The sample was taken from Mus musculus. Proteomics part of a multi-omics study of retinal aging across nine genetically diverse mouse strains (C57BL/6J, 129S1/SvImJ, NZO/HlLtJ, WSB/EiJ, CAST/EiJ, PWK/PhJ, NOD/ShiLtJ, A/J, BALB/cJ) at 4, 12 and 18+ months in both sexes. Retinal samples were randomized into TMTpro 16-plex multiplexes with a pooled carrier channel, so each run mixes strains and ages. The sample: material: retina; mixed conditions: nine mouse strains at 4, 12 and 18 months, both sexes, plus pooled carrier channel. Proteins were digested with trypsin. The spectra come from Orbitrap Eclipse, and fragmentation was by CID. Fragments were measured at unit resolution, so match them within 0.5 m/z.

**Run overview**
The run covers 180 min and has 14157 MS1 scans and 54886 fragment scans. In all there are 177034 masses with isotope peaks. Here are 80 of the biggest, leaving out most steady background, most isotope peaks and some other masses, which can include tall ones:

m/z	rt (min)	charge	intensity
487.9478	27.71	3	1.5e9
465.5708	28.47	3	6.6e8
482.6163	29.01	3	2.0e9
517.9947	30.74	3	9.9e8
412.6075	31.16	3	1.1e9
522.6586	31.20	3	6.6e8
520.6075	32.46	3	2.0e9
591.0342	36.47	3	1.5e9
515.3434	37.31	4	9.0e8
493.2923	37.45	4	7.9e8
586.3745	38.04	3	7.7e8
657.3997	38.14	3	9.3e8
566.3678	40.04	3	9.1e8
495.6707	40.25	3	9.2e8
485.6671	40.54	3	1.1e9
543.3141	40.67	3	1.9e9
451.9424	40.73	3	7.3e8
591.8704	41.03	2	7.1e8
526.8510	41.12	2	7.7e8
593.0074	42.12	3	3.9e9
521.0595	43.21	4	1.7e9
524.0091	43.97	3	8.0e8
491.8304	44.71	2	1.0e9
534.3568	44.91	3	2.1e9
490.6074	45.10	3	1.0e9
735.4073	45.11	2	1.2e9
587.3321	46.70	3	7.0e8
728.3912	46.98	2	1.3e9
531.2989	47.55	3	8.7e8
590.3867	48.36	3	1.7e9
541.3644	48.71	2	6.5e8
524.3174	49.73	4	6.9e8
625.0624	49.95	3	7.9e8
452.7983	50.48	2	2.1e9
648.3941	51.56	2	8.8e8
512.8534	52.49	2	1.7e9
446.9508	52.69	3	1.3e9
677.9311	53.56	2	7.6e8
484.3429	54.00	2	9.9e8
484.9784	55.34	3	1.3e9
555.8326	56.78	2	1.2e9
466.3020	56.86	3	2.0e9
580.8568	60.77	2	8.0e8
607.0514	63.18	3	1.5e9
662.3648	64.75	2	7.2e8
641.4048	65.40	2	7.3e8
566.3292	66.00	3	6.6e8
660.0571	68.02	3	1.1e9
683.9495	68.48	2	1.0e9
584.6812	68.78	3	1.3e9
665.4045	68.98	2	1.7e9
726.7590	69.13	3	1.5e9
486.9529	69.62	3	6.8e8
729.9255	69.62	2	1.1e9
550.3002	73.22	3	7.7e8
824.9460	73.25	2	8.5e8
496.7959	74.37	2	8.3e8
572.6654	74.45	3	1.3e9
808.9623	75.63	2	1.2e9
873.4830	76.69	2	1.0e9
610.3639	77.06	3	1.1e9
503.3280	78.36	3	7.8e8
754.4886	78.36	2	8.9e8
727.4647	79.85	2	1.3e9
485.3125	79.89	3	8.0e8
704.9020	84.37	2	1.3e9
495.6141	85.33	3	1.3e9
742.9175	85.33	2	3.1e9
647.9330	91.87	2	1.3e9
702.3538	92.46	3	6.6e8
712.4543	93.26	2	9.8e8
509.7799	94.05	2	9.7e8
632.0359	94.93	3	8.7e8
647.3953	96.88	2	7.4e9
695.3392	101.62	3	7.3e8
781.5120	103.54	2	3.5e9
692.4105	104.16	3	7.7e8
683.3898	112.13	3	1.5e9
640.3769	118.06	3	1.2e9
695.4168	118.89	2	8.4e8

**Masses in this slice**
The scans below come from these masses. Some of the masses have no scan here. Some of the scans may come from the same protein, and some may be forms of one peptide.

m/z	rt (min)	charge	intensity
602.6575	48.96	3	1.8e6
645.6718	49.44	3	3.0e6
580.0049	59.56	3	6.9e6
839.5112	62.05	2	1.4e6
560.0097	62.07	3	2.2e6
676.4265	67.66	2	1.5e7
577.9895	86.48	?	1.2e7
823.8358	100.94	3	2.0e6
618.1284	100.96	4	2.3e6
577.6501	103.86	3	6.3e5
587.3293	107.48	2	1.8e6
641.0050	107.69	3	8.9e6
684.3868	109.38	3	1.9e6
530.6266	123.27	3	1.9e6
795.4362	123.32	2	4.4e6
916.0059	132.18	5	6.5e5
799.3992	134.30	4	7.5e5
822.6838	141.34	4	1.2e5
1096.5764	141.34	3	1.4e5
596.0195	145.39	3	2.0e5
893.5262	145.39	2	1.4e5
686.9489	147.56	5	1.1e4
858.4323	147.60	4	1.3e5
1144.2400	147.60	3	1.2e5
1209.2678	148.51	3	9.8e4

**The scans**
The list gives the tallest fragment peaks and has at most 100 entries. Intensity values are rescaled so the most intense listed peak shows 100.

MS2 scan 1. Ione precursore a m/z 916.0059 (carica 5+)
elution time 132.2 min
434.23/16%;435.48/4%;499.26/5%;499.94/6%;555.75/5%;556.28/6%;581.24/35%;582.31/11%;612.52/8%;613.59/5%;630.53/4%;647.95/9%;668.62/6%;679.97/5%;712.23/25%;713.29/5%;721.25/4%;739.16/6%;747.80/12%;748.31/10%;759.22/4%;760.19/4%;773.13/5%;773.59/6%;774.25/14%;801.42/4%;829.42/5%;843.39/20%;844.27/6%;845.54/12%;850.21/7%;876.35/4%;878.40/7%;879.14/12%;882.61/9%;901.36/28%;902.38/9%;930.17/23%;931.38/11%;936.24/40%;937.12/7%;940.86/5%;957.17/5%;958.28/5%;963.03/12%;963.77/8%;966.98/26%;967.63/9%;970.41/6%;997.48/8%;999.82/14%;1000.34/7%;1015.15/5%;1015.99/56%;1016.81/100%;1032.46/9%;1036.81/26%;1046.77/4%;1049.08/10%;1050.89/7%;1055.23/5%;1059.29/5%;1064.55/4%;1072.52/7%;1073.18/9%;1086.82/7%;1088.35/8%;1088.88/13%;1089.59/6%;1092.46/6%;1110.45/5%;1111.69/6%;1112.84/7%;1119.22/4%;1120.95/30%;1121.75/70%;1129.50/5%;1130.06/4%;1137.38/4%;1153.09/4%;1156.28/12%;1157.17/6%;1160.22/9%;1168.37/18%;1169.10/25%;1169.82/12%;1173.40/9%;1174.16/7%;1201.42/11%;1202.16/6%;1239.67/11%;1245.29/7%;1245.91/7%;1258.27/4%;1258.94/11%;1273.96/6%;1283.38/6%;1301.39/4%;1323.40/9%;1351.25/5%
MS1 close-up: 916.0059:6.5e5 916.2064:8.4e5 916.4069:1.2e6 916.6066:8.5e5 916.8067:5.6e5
Potential peptides:
1. (+304.21)-EGVMEFLLANHPLDC(+57.02)PIC(+57.02)DQGGEC(+57.02)DLQDQSMMFGSDR, 0.99
Protein: NADH-ubiquinone oxidoreductase 75 kDa subunit, mitochondrial (Ndufs1, Q91VD9)
Fragment assignments: 434.23 is y4 or b1, 581.24 is y5, 582.31 is y5 isotope, 712.23 is y6, 713.29 is y6 isotope, 721.25 is b4, 843.39 is y7, 844.27 is y7 isotope, 845.54 is y14²⁺, 930.17 is y8, 936.24 is b14²⁺, 966.98 is y17²⁺, 997.48 is b6, 1015.99 is b15²⁺, 1088.88 is y19²⁺ or y28-H2O³⁺, 1110.45 is b7, 1120.95 is b17²⁺, 1156.28 is y30³⁺ or y10-NH3, 1168.37 is y20²⁺, 1173.40 is y10, 1201.42 is b18²⁺, 1258.94 is b19²⁺, 1301.39 is y11, 1351.25 is b21²⁺

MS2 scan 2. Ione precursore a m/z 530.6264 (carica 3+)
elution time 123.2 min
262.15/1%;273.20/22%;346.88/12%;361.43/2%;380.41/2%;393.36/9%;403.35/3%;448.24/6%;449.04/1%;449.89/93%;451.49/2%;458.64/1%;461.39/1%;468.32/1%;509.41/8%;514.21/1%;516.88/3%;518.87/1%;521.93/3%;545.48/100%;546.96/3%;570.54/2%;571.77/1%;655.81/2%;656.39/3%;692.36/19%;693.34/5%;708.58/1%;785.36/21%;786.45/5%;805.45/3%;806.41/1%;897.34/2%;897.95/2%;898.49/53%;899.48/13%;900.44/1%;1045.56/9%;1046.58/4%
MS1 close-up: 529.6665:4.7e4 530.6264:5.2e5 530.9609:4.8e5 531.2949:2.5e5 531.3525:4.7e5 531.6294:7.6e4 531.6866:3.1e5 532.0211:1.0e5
Potential peptides:
1. (+304.21)-GFFELFPSVSR, 0.99
Protein: Aspartyl aminopeptidase (Dnpep, Q9Z2W0)
Fragment assignments: 262.15 is y2, 273.20 is y5²⁺, 346.88 is y6²⁺, 393.36 is b4²⁺, 403.35 is y7²⁺, 448.24 is y4, 449.04 is y4 isotope, 449.89 is b5²⁺, 509.41 is b2, 545.48 is y5, 656.39 is b3, 692.36 is y6, 693.34 is y6 isotope, 785.36 is b4, 786.45 is b4 isotope, 805.45 is y7, 806.41 is y7 isotope, 898.49 is b5, 899.48 is b5 isotope, 1045.56 is b6, 1046.58 is b6 isotope

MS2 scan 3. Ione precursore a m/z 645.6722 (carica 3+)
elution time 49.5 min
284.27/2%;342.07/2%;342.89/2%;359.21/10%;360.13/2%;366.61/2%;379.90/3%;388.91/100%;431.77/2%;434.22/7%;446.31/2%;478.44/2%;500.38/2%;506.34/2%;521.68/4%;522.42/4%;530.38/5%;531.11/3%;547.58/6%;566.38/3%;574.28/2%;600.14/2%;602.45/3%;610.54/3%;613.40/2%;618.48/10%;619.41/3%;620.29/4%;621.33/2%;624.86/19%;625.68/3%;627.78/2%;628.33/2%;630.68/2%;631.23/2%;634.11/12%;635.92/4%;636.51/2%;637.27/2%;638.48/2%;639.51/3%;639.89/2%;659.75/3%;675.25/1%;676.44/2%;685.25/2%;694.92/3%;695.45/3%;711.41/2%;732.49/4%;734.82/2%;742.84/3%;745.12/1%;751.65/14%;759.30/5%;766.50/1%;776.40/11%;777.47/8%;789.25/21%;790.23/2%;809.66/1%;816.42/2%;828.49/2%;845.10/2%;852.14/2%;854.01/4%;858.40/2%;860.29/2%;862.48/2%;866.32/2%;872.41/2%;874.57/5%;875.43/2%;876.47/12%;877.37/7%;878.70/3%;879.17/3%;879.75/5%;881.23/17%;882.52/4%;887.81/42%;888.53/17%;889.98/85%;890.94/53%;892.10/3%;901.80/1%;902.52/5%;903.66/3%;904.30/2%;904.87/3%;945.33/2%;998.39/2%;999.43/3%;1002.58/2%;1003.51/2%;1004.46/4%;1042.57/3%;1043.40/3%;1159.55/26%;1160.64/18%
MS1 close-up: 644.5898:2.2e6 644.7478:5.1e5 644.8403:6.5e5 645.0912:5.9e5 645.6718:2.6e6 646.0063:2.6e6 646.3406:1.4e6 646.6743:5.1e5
Potential peptides:
1. (+304.21)-ELAGGGSPADGGFRPSR, 0.99
Protein: NAD kinase 2, mitochondrial (Nadk2, Q8C5H8)
Fragment assignments: 359.21 is y3, 360.13 is y3 isotope, 388.91 is y7²⁺, 434.22 is b1, 602.45 is y12²⁺, 618.48 is b3, 619.41 is b3 isotope, 694.92 is y15²⁺, 732.49 is b5, 751.65 is y16²⁺, 776.40 is y7, 789.25 is b14²⁺ or b6, 876.47 is b7, 877.37 is b7 isotope, 881.23 is b16²⁺, 1159.55 is b10, 1160.64 is b10 isotope

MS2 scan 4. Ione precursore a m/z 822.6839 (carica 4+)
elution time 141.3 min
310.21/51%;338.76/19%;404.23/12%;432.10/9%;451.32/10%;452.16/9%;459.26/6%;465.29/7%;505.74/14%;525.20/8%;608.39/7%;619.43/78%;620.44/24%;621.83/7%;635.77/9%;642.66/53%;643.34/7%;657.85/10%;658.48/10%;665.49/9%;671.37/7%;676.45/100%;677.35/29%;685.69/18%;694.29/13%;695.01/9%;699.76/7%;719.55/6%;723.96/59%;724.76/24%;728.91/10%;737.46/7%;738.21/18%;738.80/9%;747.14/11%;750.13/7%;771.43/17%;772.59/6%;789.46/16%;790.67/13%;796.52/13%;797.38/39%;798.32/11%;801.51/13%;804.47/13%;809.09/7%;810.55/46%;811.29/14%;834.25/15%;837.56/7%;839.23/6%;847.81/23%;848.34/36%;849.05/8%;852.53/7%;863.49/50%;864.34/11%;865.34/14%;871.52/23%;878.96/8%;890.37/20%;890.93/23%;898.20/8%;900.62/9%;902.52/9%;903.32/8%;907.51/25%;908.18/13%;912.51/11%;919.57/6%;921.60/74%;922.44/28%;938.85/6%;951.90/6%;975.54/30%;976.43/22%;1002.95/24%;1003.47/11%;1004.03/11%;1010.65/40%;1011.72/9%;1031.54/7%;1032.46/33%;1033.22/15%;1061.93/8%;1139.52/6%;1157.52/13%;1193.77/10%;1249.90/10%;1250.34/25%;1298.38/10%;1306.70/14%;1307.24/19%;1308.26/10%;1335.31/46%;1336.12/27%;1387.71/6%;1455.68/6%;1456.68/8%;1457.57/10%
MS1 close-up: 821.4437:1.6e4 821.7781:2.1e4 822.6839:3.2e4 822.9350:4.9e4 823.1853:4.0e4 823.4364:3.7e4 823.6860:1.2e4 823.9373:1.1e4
Potential peptides:
1. (+304.21)-VSDSGLFFDDSYGFYPGQVLIGPAK(+304.21), 0.99
Protein: (E3-independent) E2 ubiquitin-conjugating enzyme UBE2O (Ube2o, Q6ZPJ3)
Fragment assignments: 310.21 is y3²⁺, 338.76 is y4²⁺, 404.23 is b1, 451.32 is y1, 619.43 is y3, 620.44 is y3 isotope, 642.66 is y10²⁺, 658.48 is y4-H2O, 676.45 is y4, 677.35 is y4 isotope, 723.96 is y11²⁺, 771.43 is y5-H2O, 789.46 is y5, 797.38 is y12²⁺, 810.55 is b12-H2O²⁺, 848.34 is b13²⁺, 863.49 is b6, 864.34 is b6 isotope, 902.52 is y6, 907.51 is y14²⁺, 912.51 is b14-H2O²⁺, 921.60 is b14²⁺, 1002.95 is b15²⁺, 1010.65 is b7, 1011.72 is b7 isotope, 1157.52 is b8, 1193.77 is b19²⁺, 1250.34 is b20²⁺, 1298.38 is y21²⁺, 1306.70 is b21²⁺, 1335.31 is b22²⁺, 1387.71 is b10, 1456.68 is b11-H2O

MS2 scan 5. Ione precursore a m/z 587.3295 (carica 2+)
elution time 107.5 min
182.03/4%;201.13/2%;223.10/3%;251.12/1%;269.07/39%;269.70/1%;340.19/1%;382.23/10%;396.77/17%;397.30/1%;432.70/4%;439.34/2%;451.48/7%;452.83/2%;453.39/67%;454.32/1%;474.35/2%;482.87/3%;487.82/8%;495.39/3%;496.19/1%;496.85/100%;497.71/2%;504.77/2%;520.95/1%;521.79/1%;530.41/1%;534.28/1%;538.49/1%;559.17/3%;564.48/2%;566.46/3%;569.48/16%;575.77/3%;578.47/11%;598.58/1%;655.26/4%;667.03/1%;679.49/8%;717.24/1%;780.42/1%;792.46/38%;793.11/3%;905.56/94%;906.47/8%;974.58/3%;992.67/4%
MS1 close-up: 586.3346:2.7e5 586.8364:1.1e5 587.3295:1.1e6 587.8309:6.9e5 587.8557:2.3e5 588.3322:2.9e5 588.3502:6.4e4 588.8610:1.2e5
Potential peptides:
1. (+304.21)-TC(+57.02)LLISY, 0.99
Protein: Ras-related C3 botulinum toxin substrate 1 (Rac1, P63001) (or a close relative)
Fragment assignments: 182.03 is y1, 269.07 is y2, 382.23 is y3, 495.39 is y4, 496.19 is y4 isotope, 566.46 is b2, 578.47 is p-H2O²⁺, 679.49 is b3, 792.46 is b4, 905.56 is b5, 906.47 is b5 isotope, 974.58 is b6-H2O, 992.67 is b6

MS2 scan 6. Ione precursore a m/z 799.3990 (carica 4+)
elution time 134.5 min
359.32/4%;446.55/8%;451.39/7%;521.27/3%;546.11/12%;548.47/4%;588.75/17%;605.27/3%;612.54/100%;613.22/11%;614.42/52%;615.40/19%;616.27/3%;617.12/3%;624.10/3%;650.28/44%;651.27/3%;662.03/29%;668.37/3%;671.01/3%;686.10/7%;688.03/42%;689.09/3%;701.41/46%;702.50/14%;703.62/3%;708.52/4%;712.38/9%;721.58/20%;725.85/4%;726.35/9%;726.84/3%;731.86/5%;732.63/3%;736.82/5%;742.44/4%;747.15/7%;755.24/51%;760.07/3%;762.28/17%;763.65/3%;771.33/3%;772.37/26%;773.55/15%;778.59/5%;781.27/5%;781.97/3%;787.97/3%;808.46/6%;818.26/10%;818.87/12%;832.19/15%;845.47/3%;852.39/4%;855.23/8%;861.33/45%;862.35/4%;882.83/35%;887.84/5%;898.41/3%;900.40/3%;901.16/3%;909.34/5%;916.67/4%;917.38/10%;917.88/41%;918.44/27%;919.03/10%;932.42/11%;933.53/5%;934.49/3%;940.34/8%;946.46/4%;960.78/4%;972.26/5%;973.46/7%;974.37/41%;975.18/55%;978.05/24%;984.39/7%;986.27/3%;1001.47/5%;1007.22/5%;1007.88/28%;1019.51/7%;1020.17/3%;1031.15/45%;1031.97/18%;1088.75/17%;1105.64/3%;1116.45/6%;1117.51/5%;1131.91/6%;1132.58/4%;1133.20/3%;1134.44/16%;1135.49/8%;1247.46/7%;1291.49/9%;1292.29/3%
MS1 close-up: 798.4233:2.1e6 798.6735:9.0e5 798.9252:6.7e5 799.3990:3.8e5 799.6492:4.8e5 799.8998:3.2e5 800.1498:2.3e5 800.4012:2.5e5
Potential peptides:
1. (+304.21)-LDNLHSC(+57.02)FC(+57.02)ALQALIDSC(+57.02)ASPASLAR, 0.99
Protein: Aspartyl aminopeptidase (Dnpep, Q9Z2W0)
Fragment assignments: 359.32 is y3, 614.42 is y6, 615.40 is y6 isotope, 701.41 is y7, 702.50 is y7 isotope, 726.35 is b9²⁺, 742.44 is b4-H2O, 762.28 is b10²⁺, 772.37 is y8, 773.55 is y8 isotope, 818.87 is b11²⁺, 882.83 is b12²⁺, 917.88 is b13²⁺, 932.42 is y9, 933.53 is y9 isotope, 974.37 is b14²⁺, 984.39 is b6, 1001.47 is y10-H2O, 1019.51 is y10, 1031.15 is b15²⁺, 1088.75 is b16²⁺, 1134.44 is y11, 1135.49 is y11 isotope, 1291.49 is b8 or b20²⁺

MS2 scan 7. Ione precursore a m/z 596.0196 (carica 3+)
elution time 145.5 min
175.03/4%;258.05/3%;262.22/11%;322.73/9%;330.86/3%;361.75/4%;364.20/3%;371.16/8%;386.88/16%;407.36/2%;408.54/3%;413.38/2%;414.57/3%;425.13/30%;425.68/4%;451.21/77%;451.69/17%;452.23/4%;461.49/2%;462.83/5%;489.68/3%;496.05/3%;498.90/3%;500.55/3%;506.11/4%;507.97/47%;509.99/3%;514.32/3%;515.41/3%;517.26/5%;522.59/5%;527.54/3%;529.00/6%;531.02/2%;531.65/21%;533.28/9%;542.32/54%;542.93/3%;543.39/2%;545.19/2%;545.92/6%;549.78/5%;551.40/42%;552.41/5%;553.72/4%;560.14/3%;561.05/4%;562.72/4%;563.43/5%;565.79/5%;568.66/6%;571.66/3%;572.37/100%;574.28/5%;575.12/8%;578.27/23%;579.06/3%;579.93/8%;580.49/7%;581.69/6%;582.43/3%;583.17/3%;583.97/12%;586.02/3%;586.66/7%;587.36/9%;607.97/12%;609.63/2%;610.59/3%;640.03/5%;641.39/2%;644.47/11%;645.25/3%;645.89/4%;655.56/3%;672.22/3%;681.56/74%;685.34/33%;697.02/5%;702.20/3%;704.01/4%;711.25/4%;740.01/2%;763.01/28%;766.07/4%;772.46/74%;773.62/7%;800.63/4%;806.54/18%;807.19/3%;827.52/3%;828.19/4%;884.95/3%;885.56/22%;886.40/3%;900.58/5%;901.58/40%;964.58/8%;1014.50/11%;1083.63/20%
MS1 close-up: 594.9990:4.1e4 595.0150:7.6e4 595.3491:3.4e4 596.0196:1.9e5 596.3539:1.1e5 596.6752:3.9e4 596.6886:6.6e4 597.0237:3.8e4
Potential peptides:
1. (+304.21)-LLLQELSLFYSR, 0.99
Protein: MAGUK p55 subfamily member 4 (Mpp4, Q6P7F1)
Fragment assignments: 175.03 is y1, 262.22 is y2, 322.73 is b3²⁺, 386.88 is y6²⁺, 425.13 is y3, 507.97 is y8²⁺ or b6²⁺, 542.32 is b7-H2O²⁺, 551.40 is b7²⁺, 572.37 is y4, 607.97 is b8²⁺, 644.47 is b3, 681.56 is b9²⁺, 685.34 is y5, 763.01 is b10²⁺, 772.46 is y6 or b4, 806.54 is b11²⁺, 885.56 is y7, 886.40 is y7 isotope, 901.58 is b5, 1014.50 is y8, 1083.63 is b7-H2O

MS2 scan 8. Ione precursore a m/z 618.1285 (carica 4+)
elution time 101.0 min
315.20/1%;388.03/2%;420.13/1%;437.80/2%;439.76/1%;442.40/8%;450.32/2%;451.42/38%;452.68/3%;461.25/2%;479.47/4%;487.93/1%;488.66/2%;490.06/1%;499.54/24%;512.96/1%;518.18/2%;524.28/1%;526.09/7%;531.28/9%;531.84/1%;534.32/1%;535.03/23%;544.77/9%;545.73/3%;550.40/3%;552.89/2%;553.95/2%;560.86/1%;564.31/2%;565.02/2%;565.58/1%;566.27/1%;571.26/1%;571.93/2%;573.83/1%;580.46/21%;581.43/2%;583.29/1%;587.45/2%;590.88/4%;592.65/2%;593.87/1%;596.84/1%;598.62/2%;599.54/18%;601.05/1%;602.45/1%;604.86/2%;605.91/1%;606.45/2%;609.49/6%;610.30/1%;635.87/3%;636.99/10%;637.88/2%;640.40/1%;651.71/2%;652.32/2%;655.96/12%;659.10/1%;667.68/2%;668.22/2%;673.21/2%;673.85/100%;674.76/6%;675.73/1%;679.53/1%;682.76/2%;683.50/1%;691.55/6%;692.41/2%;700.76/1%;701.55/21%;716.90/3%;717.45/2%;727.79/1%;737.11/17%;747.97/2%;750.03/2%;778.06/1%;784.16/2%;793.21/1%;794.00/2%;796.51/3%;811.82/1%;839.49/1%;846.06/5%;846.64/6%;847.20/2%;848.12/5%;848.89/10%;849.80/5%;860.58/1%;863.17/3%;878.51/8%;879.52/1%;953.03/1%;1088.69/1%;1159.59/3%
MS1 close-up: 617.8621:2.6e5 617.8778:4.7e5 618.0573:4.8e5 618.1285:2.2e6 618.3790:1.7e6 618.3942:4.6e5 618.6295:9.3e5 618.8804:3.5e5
Potential peptides:
1. (+304.21)-LFPDTPLALEANK(+304.21)K(+304.21), 0.99
Protein: Interleukin enhancer-binding factor 3 (Ilf3, Q9Z1X4)
Fragment assignments: 442.40 is y2²⁺, 451.42 is y1, 499.54 is y3²⁺, 535.03 is y4²⁺, 544.77 is b7²⁺, 580.46 is b8²⁺, 599.54 is y5²⁺, 635.87 is y12³⁺, 636.99 is b9²⁺, 655.96 is y6²⁺, 691.55 is y7²⁺, 701.55 is b10²⁺, 737.11 is b11²⁺, 796.51 is y9²⁺, 878.51 is b5, 879.52 is b5 isotope, 1159.59 is b8

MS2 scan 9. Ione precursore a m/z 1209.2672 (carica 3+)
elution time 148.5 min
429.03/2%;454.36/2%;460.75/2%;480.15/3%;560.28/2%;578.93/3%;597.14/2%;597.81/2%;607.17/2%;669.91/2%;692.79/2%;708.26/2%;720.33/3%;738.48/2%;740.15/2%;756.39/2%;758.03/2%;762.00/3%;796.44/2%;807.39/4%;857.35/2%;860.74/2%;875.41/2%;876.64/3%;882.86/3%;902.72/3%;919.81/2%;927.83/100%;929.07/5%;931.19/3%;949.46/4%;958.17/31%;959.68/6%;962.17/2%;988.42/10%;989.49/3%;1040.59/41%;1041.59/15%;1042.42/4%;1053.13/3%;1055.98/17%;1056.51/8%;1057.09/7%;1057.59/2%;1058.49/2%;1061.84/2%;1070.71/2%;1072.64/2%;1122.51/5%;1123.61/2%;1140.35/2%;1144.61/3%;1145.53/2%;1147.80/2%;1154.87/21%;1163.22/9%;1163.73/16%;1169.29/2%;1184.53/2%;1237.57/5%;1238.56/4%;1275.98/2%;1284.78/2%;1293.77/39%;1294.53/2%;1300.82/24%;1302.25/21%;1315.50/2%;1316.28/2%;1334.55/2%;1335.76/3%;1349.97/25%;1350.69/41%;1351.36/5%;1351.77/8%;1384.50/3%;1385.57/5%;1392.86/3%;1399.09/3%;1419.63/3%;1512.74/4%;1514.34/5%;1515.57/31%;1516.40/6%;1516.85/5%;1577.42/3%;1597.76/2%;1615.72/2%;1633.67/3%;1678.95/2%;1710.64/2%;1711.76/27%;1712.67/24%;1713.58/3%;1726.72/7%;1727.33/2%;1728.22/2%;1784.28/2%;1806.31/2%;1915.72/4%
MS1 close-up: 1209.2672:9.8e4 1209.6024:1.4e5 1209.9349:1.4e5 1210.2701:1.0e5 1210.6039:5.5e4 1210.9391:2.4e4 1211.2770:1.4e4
Potential peptides:
1. (+304.21)-QTSSSEESDEMPVPDSESVFIIPGSVLLWR, 0.90
Protein: Oxysterol-binding protein-related protein 1 (Osbpl1a, Q91XL9)
Fragment assignments: 756.39 is y6-NH3, 958.17 is y17²⁺, 1040.59 is y9, 1041.59 is y9 isotope, 1055.98 is y19²⁺, 1122.51 is b8-H2O, 1123.61 is b8-H2O isotope, 1154.87 is b19-H2O²⁺ or b19-NH3²⁺, 1163.73 is b19²⁺, 1293.77 is b21²⁺, 1300.82 is y11, 1349.97 is b22²⁺, 1384.50 is b10, 1515.57 is b11, 1516.40 is b11 isotope, 1711.76 is b13, 1712.67 is b13 isotope

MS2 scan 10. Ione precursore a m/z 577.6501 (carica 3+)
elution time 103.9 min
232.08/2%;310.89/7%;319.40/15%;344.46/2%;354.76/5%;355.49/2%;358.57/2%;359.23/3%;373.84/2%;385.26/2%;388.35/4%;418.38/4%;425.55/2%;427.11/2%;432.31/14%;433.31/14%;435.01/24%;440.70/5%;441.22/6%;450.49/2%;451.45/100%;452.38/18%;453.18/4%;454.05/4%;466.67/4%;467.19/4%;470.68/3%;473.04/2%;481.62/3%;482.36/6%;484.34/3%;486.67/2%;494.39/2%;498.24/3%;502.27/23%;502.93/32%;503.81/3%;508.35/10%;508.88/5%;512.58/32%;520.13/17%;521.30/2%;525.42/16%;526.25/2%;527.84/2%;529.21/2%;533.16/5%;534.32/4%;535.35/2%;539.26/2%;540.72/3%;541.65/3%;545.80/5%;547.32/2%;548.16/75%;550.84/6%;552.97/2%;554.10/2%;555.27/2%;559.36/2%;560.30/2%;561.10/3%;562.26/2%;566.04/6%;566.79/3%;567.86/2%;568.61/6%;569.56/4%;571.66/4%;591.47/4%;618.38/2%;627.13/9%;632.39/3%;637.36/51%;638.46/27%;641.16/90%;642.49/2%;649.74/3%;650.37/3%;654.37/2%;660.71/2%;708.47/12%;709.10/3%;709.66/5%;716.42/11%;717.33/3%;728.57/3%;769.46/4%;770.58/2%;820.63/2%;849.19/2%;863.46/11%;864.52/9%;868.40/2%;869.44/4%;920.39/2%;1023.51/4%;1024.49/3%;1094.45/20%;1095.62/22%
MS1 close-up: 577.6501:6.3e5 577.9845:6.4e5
Potential peptides:
1. (+304.21)-QPWFC(+57.02)AWK(+304.21), 0.99
Protein: A-kinase anchor protein SPHKAP (Sphkap, Q6NSW3)
Fragment assignments: 319.40 is y2²⁺, 432.31 is b4²⁺, 435.01 is y4²⁺, 451.45 is y1, 452.38 is y1 isotope, 502.27 is a2, 508.35 is y5²⁺, 512.58 is b5²⁺, 548.16 is b6²⁺, 637.36 is y2, 638.46 is y2 isotope, 641.16 is b7²⁺, 708.47 is y3, 716.42 is b3, 717.33 is b3 isotope, 863.46 is b4, 1023.51 is b5, 1094.45 is b6

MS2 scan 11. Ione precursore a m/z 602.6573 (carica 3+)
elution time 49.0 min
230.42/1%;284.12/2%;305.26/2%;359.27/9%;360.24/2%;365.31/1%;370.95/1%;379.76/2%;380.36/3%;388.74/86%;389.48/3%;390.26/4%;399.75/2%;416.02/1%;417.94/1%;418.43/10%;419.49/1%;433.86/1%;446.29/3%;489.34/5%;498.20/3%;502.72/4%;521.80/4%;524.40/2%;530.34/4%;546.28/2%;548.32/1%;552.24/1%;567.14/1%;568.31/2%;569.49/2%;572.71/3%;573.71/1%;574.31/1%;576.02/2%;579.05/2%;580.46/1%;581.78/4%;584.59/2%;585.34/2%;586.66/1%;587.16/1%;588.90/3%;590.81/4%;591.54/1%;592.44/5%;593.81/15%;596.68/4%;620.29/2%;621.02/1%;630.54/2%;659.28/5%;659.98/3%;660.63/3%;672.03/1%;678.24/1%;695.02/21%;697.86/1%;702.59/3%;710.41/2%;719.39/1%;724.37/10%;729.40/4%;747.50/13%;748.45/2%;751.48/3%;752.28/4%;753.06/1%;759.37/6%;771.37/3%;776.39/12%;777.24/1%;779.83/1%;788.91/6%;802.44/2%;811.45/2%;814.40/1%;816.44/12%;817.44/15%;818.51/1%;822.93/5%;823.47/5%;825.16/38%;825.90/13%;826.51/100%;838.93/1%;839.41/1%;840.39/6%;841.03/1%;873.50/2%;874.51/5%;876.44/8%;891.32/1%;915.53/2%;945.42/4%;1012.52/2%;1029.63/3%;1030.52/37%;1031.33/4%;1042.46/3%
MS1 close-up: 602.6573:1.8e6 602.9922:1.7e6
Against scan 3, the neutral mass is about 129.04 Da lighter. Shared peaks include that scan's y3, y7, y7²⁺ and y15²⁺. Shifted by that mass, divided by the ion's charge: that scan's b3 to 489.34 (b2 here), b7 to 747.50 (b6 here), b10 to 1030.52 (b9 here), b16²⁺ to 816.44 (b15²⁺ here).
Potential peptides:
1. (+304.21)-LAGGGSPADGGFRPSR, 0.99
Protein: NAD kinase 2, mitochondrial (Nadk2, Q8C5H8)
Fragment assignments: 359.27 is y3, 360.24 is y3 isotope, 388.74 is y7²⁺, 390.26 is a1, 418.43 is b1, 419.49 is b1 isotope, 446.29 is y8²⁺, 489.34 is b2, 530.34 is y10²⁺, 659.28 is y14²⁺, 695.02 is y15²⁺, 724.37 is b13²⁺, 747.50 is b6, 748.45 is b6 isotope, 776.39 is y7, 777.24 is y7 isotope, 816.44 is b15²⁺, 826.51 is b7-H2O, 1030.52 is b9, 1031.33 is b9 isotope

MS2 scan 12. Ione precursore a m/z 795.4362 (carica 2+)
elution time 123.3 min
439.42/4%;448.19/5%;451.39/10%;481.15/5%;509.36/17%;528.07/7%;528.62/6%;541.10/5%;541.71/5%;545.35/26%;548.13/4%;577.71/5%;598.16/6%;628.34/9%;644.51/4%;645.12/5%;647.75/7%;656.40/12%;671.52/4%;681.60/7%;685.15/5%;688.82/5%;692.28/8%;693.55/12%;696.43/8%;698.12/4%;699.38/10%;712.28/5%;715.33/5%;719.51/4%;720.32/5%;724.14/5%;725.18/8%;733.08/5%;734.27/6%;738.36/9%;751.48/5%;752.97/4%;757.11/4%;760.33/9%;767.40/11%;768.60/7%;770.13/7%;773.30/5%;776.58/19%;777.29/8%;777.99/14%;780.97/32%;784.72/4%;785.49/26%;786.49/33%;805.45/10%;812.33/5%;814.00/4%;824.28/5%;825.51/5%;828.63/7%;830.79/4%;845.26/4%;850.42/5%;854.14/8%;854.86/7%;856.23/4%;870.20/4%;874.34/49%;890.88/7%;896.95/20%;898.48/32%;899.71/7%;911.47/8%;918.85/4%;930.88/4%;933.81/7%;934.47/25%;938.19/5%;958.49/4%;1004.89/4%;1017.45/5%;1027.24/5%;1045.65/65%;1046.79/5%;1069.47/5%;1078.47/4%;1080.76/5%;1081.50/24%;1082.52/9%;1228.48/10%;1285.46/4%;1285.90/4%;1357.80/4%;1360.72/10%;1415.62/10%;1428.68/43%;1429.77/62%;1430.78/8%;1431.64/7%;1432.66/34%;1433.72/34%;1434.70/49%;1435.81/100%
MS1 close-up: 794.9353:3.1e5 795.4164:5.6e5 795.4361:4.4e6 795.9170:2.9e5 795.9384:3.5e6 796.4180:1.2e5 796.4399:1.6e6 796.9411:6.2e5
Same neutral mass as scan 2, in a different charge state and at about the same time. Shared peaks include scan 2's b2, b3, b4, b5, b6, y4, y5 and y7.
Potential peptides:
1. (+304.21)-GFFELFPSVSR, 0.99
Protein: Aspartyl aminopeptidase (Dnpep, Q9Z2W0)
Fragment assignments: 448.19 is y4, 509.36 is b2, 545.35 is y5, 628.34 is a3, 656.40 is b3, 767.40 is b4-H2O, 785.49 is b4, 786.49 is p-H2O²⁺, 805.45 is y7, 898.48 is b5, 934.47 is y8, 1045.65 is b6, 1046.79 is b6 isotope, 1081.50 is y9, 1082.52 is y9 isotope

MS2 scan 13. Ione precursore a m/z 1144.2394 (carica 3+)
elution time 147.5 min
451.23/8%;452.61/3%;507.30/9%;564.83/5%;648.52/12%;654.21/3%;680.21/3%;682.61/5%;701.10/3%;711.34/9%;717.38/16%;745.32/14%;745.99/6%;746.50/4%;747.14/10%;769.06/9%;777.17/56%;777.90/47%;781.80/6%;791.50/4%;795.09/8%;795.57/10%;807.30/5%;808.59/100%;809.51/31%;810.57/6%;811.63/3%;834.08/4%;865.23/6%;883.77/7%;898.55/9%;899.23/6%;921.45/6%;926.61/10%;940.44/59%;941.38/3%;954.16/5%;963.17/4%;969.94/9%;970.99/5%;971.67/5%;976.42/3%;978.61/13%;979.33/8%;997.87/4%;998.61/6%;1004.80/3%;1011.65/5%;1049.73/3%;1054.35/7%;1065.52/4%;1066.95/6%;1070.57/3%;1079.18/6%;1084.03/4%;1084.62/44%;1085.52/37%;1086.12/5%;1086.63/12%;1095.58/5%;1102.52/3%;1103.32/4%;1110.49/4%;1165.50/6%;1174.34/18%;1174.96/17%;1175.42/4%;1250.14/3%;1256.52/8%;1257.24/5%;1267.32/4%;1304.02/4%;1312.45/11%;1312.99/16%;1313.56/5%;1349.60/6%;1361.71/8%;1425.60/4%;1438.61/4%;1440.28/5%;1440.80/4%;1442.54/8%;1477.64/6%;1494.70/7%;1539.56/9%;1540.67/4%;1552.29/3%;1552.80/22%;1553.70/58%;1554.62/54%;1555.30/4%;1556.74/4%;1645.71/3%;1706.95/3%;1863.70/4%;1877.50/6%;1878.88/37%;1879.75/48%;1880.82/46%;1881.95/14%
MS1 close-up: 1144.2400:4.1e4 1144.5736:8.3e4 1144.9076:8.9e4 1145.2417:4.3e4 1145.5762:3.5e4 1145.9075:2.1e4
Potential peptides:
1. (+304.21)-AMIDYWPQEDPDIPC(+57.02)MDAGLPFLK(+304.21), 0.99
Protein: MAGUK p55 subfamily member 4 (Mpp4, Q6P7F1)
Fragment assignments: 451.23 is y1, 507.30 is b2, 648.52 is y9²⁺, 711.34 is y3, 717.38 is b4-H2O, 777.17 is y11²⁺, 791.50 is y4-NH3, 808.59 is y4, 809.51 is y4 isotope, 898.55 is b5, 940.44 is b13²⁺, 978.61 is y6, 979.33 is b14-H2O²⁺, 1049.73 is y7, 1084.62 is b6, 1085.52 is b6 isotope, 1174.34 is y18²⁺, 1267.32 is y19²⁺, 1312.45 is b20²⁺, 1438.61 is b9, 1552.80 is y11, 1553.70 is b10, 1554.62 is b10 isotope, 1878.88 is b13, 1879.75 is b13 isotope

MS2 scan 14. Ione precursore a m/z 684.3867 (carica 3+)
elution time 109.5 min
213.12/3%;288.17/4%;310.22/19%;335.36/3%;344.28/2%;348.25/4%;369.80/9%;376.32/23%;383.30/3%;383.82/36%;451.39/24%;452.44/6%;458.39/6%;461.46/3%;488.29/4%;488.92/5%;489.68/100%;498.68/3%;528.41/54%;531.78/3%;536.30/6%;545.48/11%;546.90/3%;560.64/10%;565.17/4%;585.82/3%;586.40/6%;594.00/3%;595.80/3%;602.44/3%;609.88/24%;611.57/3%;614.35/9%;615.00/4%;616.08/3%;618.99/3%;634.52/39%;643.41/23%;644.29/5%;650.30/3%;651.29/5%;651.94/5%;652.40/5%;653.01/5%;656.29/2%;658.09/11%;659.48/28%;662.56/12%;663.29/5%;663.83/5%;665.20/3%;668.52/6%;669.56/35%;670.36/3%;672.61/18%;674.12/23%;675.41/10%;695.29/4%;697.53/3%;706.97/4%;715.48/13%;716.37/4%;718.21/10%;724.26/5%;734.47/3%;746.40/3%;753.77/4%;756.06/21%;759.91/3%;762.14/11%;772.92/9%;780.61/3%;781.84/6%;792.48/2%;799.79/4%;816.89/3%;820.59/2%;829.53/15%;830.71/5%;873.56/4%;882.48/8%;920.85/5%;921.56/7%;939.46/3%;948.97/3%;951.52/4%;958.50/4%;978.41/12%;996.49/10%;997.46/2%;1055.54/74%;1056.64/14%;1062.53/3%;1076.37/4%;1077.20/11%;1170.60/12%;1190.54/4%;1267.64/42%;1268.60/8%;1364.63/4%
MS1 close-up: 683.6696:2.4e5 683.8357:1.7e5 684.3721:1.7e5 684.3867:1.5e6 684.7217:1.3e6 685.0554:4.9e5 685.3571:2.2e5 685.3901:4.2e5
Potential peptides:
1. (+304.21)-ALPTPPDPENGLSGILR, 0.99
Protein: MAGUK p55 subfamily member 4 (Mpp4, Q6P7F1)
Fragment assignments: 288.17 is y2, 348.25 is a1, 376.32 is b1, 458.39 is y4, 461.46 is a2, 528.41 is y10²⁺, 545.48 is y5, 585.82 is y11²⁺, 586.40 is b3, 634.52 is y12²⁺, 659.48 is a4, 674.12 is y13-H2O²⁺, 715.48 is y7, 716.37 is y7 isotope, 772.92 is y15-H2O²⁺, 829.53 is y8, 830.71 is y8 isotope, 882.48 is b15²⁺, 958.50 is y9, 996.49 is b7, 997.46 is b7 isotope, 1055.54 is y10, 1056.64 is y10 isotope, 1170.60 is y11, 1267.64 is y12, 1268.60 is y12 isotope, 1364.63 is y13

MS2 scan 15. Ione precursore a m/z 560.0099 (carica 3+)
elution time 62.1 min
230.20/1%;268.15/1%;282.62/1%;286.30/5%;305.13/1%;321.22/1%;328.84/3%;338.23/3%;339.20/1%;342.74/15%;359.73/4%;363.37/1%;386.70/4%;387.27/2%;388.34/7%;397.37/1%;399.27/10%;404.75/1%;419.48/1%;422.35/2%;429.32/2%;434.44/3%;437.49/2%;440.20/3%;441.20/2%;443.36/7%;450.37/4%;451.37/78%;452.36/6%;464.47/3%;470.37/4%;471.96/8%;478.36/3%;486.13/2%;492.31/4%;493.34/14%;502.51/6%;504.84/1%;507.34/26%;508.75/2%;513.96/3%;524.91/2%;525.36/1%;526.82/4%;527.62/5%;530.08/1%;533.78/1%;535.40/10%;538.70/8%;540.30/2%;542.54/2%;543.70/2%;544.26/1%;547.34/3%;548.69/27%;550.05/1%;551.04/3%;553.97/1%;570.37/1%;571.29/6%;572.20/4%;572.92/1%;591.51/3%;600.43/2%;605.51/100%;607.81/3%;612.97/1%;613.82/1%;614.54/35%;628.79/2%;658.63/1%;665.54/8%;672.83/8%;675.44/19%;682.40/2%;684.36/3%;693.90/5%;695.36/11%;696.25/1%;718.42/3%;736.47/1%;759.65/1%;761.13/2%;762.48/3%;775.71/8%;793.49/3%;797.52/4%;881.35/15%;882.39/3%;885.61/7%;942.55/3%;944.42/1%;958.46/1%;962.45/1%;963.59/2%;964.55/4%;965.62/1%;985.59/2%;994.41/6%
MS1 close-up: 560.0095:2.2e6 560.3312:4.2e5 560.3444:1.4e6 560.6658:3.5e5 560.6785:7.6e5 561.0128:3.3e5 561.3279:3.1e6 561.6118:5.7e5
Potential peptides:
1. (+304.21)-NQQPLGATIK(+304.21), 0.99
Protein: MAGUK p55 subfamily member 4 (Mpp4, Q6P7F1)
Fragment assignments: 451.37 is y1, 452.36 is y1 isotope, 493.34 is y7-H2O²⁺, 502.51 is y7²⁺, 507.34 is b7²⁺, 547.34 is b2, 605.51 is b9-H2O²⁺, 614.54 is b9²⁺, 665.54 is y3, 675.44 is b3, 793.49 is y5, 885.61 is b5, 942.55 is b6

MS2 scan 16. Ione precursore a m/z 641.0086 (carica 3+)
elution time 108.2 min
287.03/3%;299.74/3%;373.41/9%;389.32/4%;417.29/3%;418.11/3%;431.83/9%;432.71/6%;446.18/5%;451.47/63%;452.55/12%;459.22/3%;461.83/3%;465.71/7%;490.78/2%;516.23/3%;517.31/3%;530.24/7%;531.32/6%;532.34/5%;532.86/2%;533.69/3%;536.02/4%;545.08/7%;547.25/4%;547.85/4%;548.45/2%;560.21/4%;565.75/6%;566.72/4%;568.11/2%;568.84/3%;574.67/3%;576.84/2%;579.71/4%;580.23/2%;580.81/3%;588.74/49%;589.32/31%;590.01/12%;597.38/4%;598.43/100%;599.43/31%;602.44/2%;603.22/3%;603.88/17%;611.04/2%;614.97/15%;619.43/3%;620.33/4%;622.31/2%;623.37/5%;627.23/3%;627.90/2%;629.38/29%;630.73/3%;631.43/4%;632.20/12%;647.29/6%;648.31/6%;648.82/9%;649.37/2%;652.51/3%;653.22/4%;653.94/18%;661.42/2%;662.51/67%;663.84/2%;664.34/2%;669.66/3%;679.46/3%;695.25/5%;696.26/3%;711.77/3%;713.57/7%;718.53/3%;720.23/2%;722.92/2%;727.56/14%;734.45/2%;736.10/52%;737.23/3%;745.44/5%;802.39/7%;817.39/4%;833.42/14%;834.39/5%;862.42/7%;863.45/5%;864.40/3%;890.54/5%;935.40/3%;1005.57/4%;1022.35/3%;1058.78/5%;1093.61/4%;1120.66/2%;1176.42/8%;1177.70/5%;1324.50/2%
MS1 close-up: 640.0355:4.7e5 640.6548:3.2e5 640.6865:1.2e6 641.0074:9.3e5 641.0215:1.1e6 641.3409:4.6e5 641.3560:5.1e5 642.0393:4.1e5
Potential peptides:
1. (+304.21)-NLDWGDNGFFK(+304.21), 0.99
Protein: Cathepsin B (Ctsb, P10605)
Fragment assignments: 373.41 is y3²⁺, 451.47 is y1, 452.55 is y1 isotope, 588.74 is b8²⁺, 598.43 is y2, 599.43 is y2 isotope, 629.38 is b3-H2O or y8-NH3²⁺, 647.29 is b3, 662.51 is b9²⁺, 736.10 is b10²⁺, 745.44 is y3, 802.39 is y4, 833.42 is b4, 834.39 is b4 isotope, 890.54 is b5, 1005.57 is b6, 1176.42 is b8

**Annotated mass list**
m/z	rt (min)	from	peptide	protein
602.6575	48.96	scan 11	(+304.21)-LAGGGSPADGGFRPSR	Nadk2
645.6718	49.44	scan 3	(+304.21)-ELAGGGSPADGGFRPSR	Nadk2
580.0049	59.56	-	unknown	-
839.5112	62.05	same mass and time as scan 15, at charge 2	(+304.21)-NQQPLGATIK(+304.21)	Mpp4
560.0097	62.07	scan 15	(+304.21)-NQQPLGATIK(+304.21)	Mpp4
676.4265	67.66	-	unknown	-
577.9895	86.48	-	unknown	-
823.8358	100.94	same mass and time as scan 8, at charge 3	(+304.21)-LFPDTPLALEANK(+304.21)K(+304.21)	Ilf3
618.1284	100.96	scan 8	(+304.21)-LFPDTPLALEANK(+304.21)K(+304.21)	Ilf3
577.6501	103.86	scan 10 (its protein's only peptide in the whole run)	(+304.21)-QPWFC(+57.02)AWK(+304.21)	Sphkap (rests on one peptide)
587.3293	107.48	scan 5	(+304.21)-TC(+57.02)LLISY	Rac1 (or a close relative)
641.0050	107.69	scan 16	(+304.21)-NLDWGDNGFFK(+304.21)	Ctsb
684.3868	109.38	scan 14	(+304.21)-ALPTPPDPENGLSGILR	Mpp4
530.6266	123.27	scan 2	(+304.21)-GFFELFPSVSR	Dnpep
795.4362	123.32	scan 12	(+304.21)-GFFELFPSVSR	Dnpep
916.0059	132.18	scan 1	(+304.21)-EGVMEFLLANHPLDC(+57.02)PIC(+57.02)DQGGEC(+57.02)DLQDQSMMFGSDR	Ndufs1
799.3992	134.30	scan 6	(+304.21)-LDNLHSC(+57.02)FC(+57.02)ALQALIDSC(+57.02)ASPASLAR	Dnpep
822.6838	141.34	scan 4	(+304.21)-VSDSGLFFDDSYGFYPGQVLIGPAK(+304.21)	Ube2o
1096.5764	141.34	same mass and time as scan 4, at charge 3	(+304.21)-VSDSGLFFDDSYGFYPGQVLIGPAK(+304.21)	Ube2o
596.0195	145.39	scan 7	(+304.21)-LLLQELSLFYSR	Mpp4
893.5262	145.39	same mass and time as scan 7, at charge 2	(+304.21)-LLLQELSLFYSR	Mpp4
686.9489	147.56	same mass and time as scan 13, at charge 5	(+304.21)-AMIDYWPQEDPDIPC(+57.02)MDAGLPFLK(+304.21)	Mpp4
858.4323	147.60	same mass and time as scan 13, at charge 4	(+304.21)-AMIDYWPQEDPDIPC(+57.02)MDAGLPFLK(+304.21)	Mpp4
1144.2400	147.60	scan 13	(+304.21)-AMIDYWPQEDPDIPC(+57.02)MDAGLPFLK(+304.21)	Mpp4
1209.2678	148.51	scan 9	(+304.21)-QTSSSEESDEMPVPDSESVFIIPGSVLLWR	Osbpl1a

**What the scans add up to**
- Scans 2, 6 and 12: 2 peptides of Aspartyl aminopeptidase (Dnpep, Q9Z2W0). These scans cover residues 261-286 and 458-468 of its 473 residues.
- Scans 3 and 11: 2 peptides of NAD kinase 2, mitochondrial (Nadk2, Q8C5H8). These scans cover residues 42-58 of its 452 residues.
- Scans 7, 13, 14 and 15: 4 peptides of MAGUK p55 subfamily member 4 (Mpp4, Q6P7F1). These scans cover residues 16-44, 159-168 and 248-271 of its 635 residues.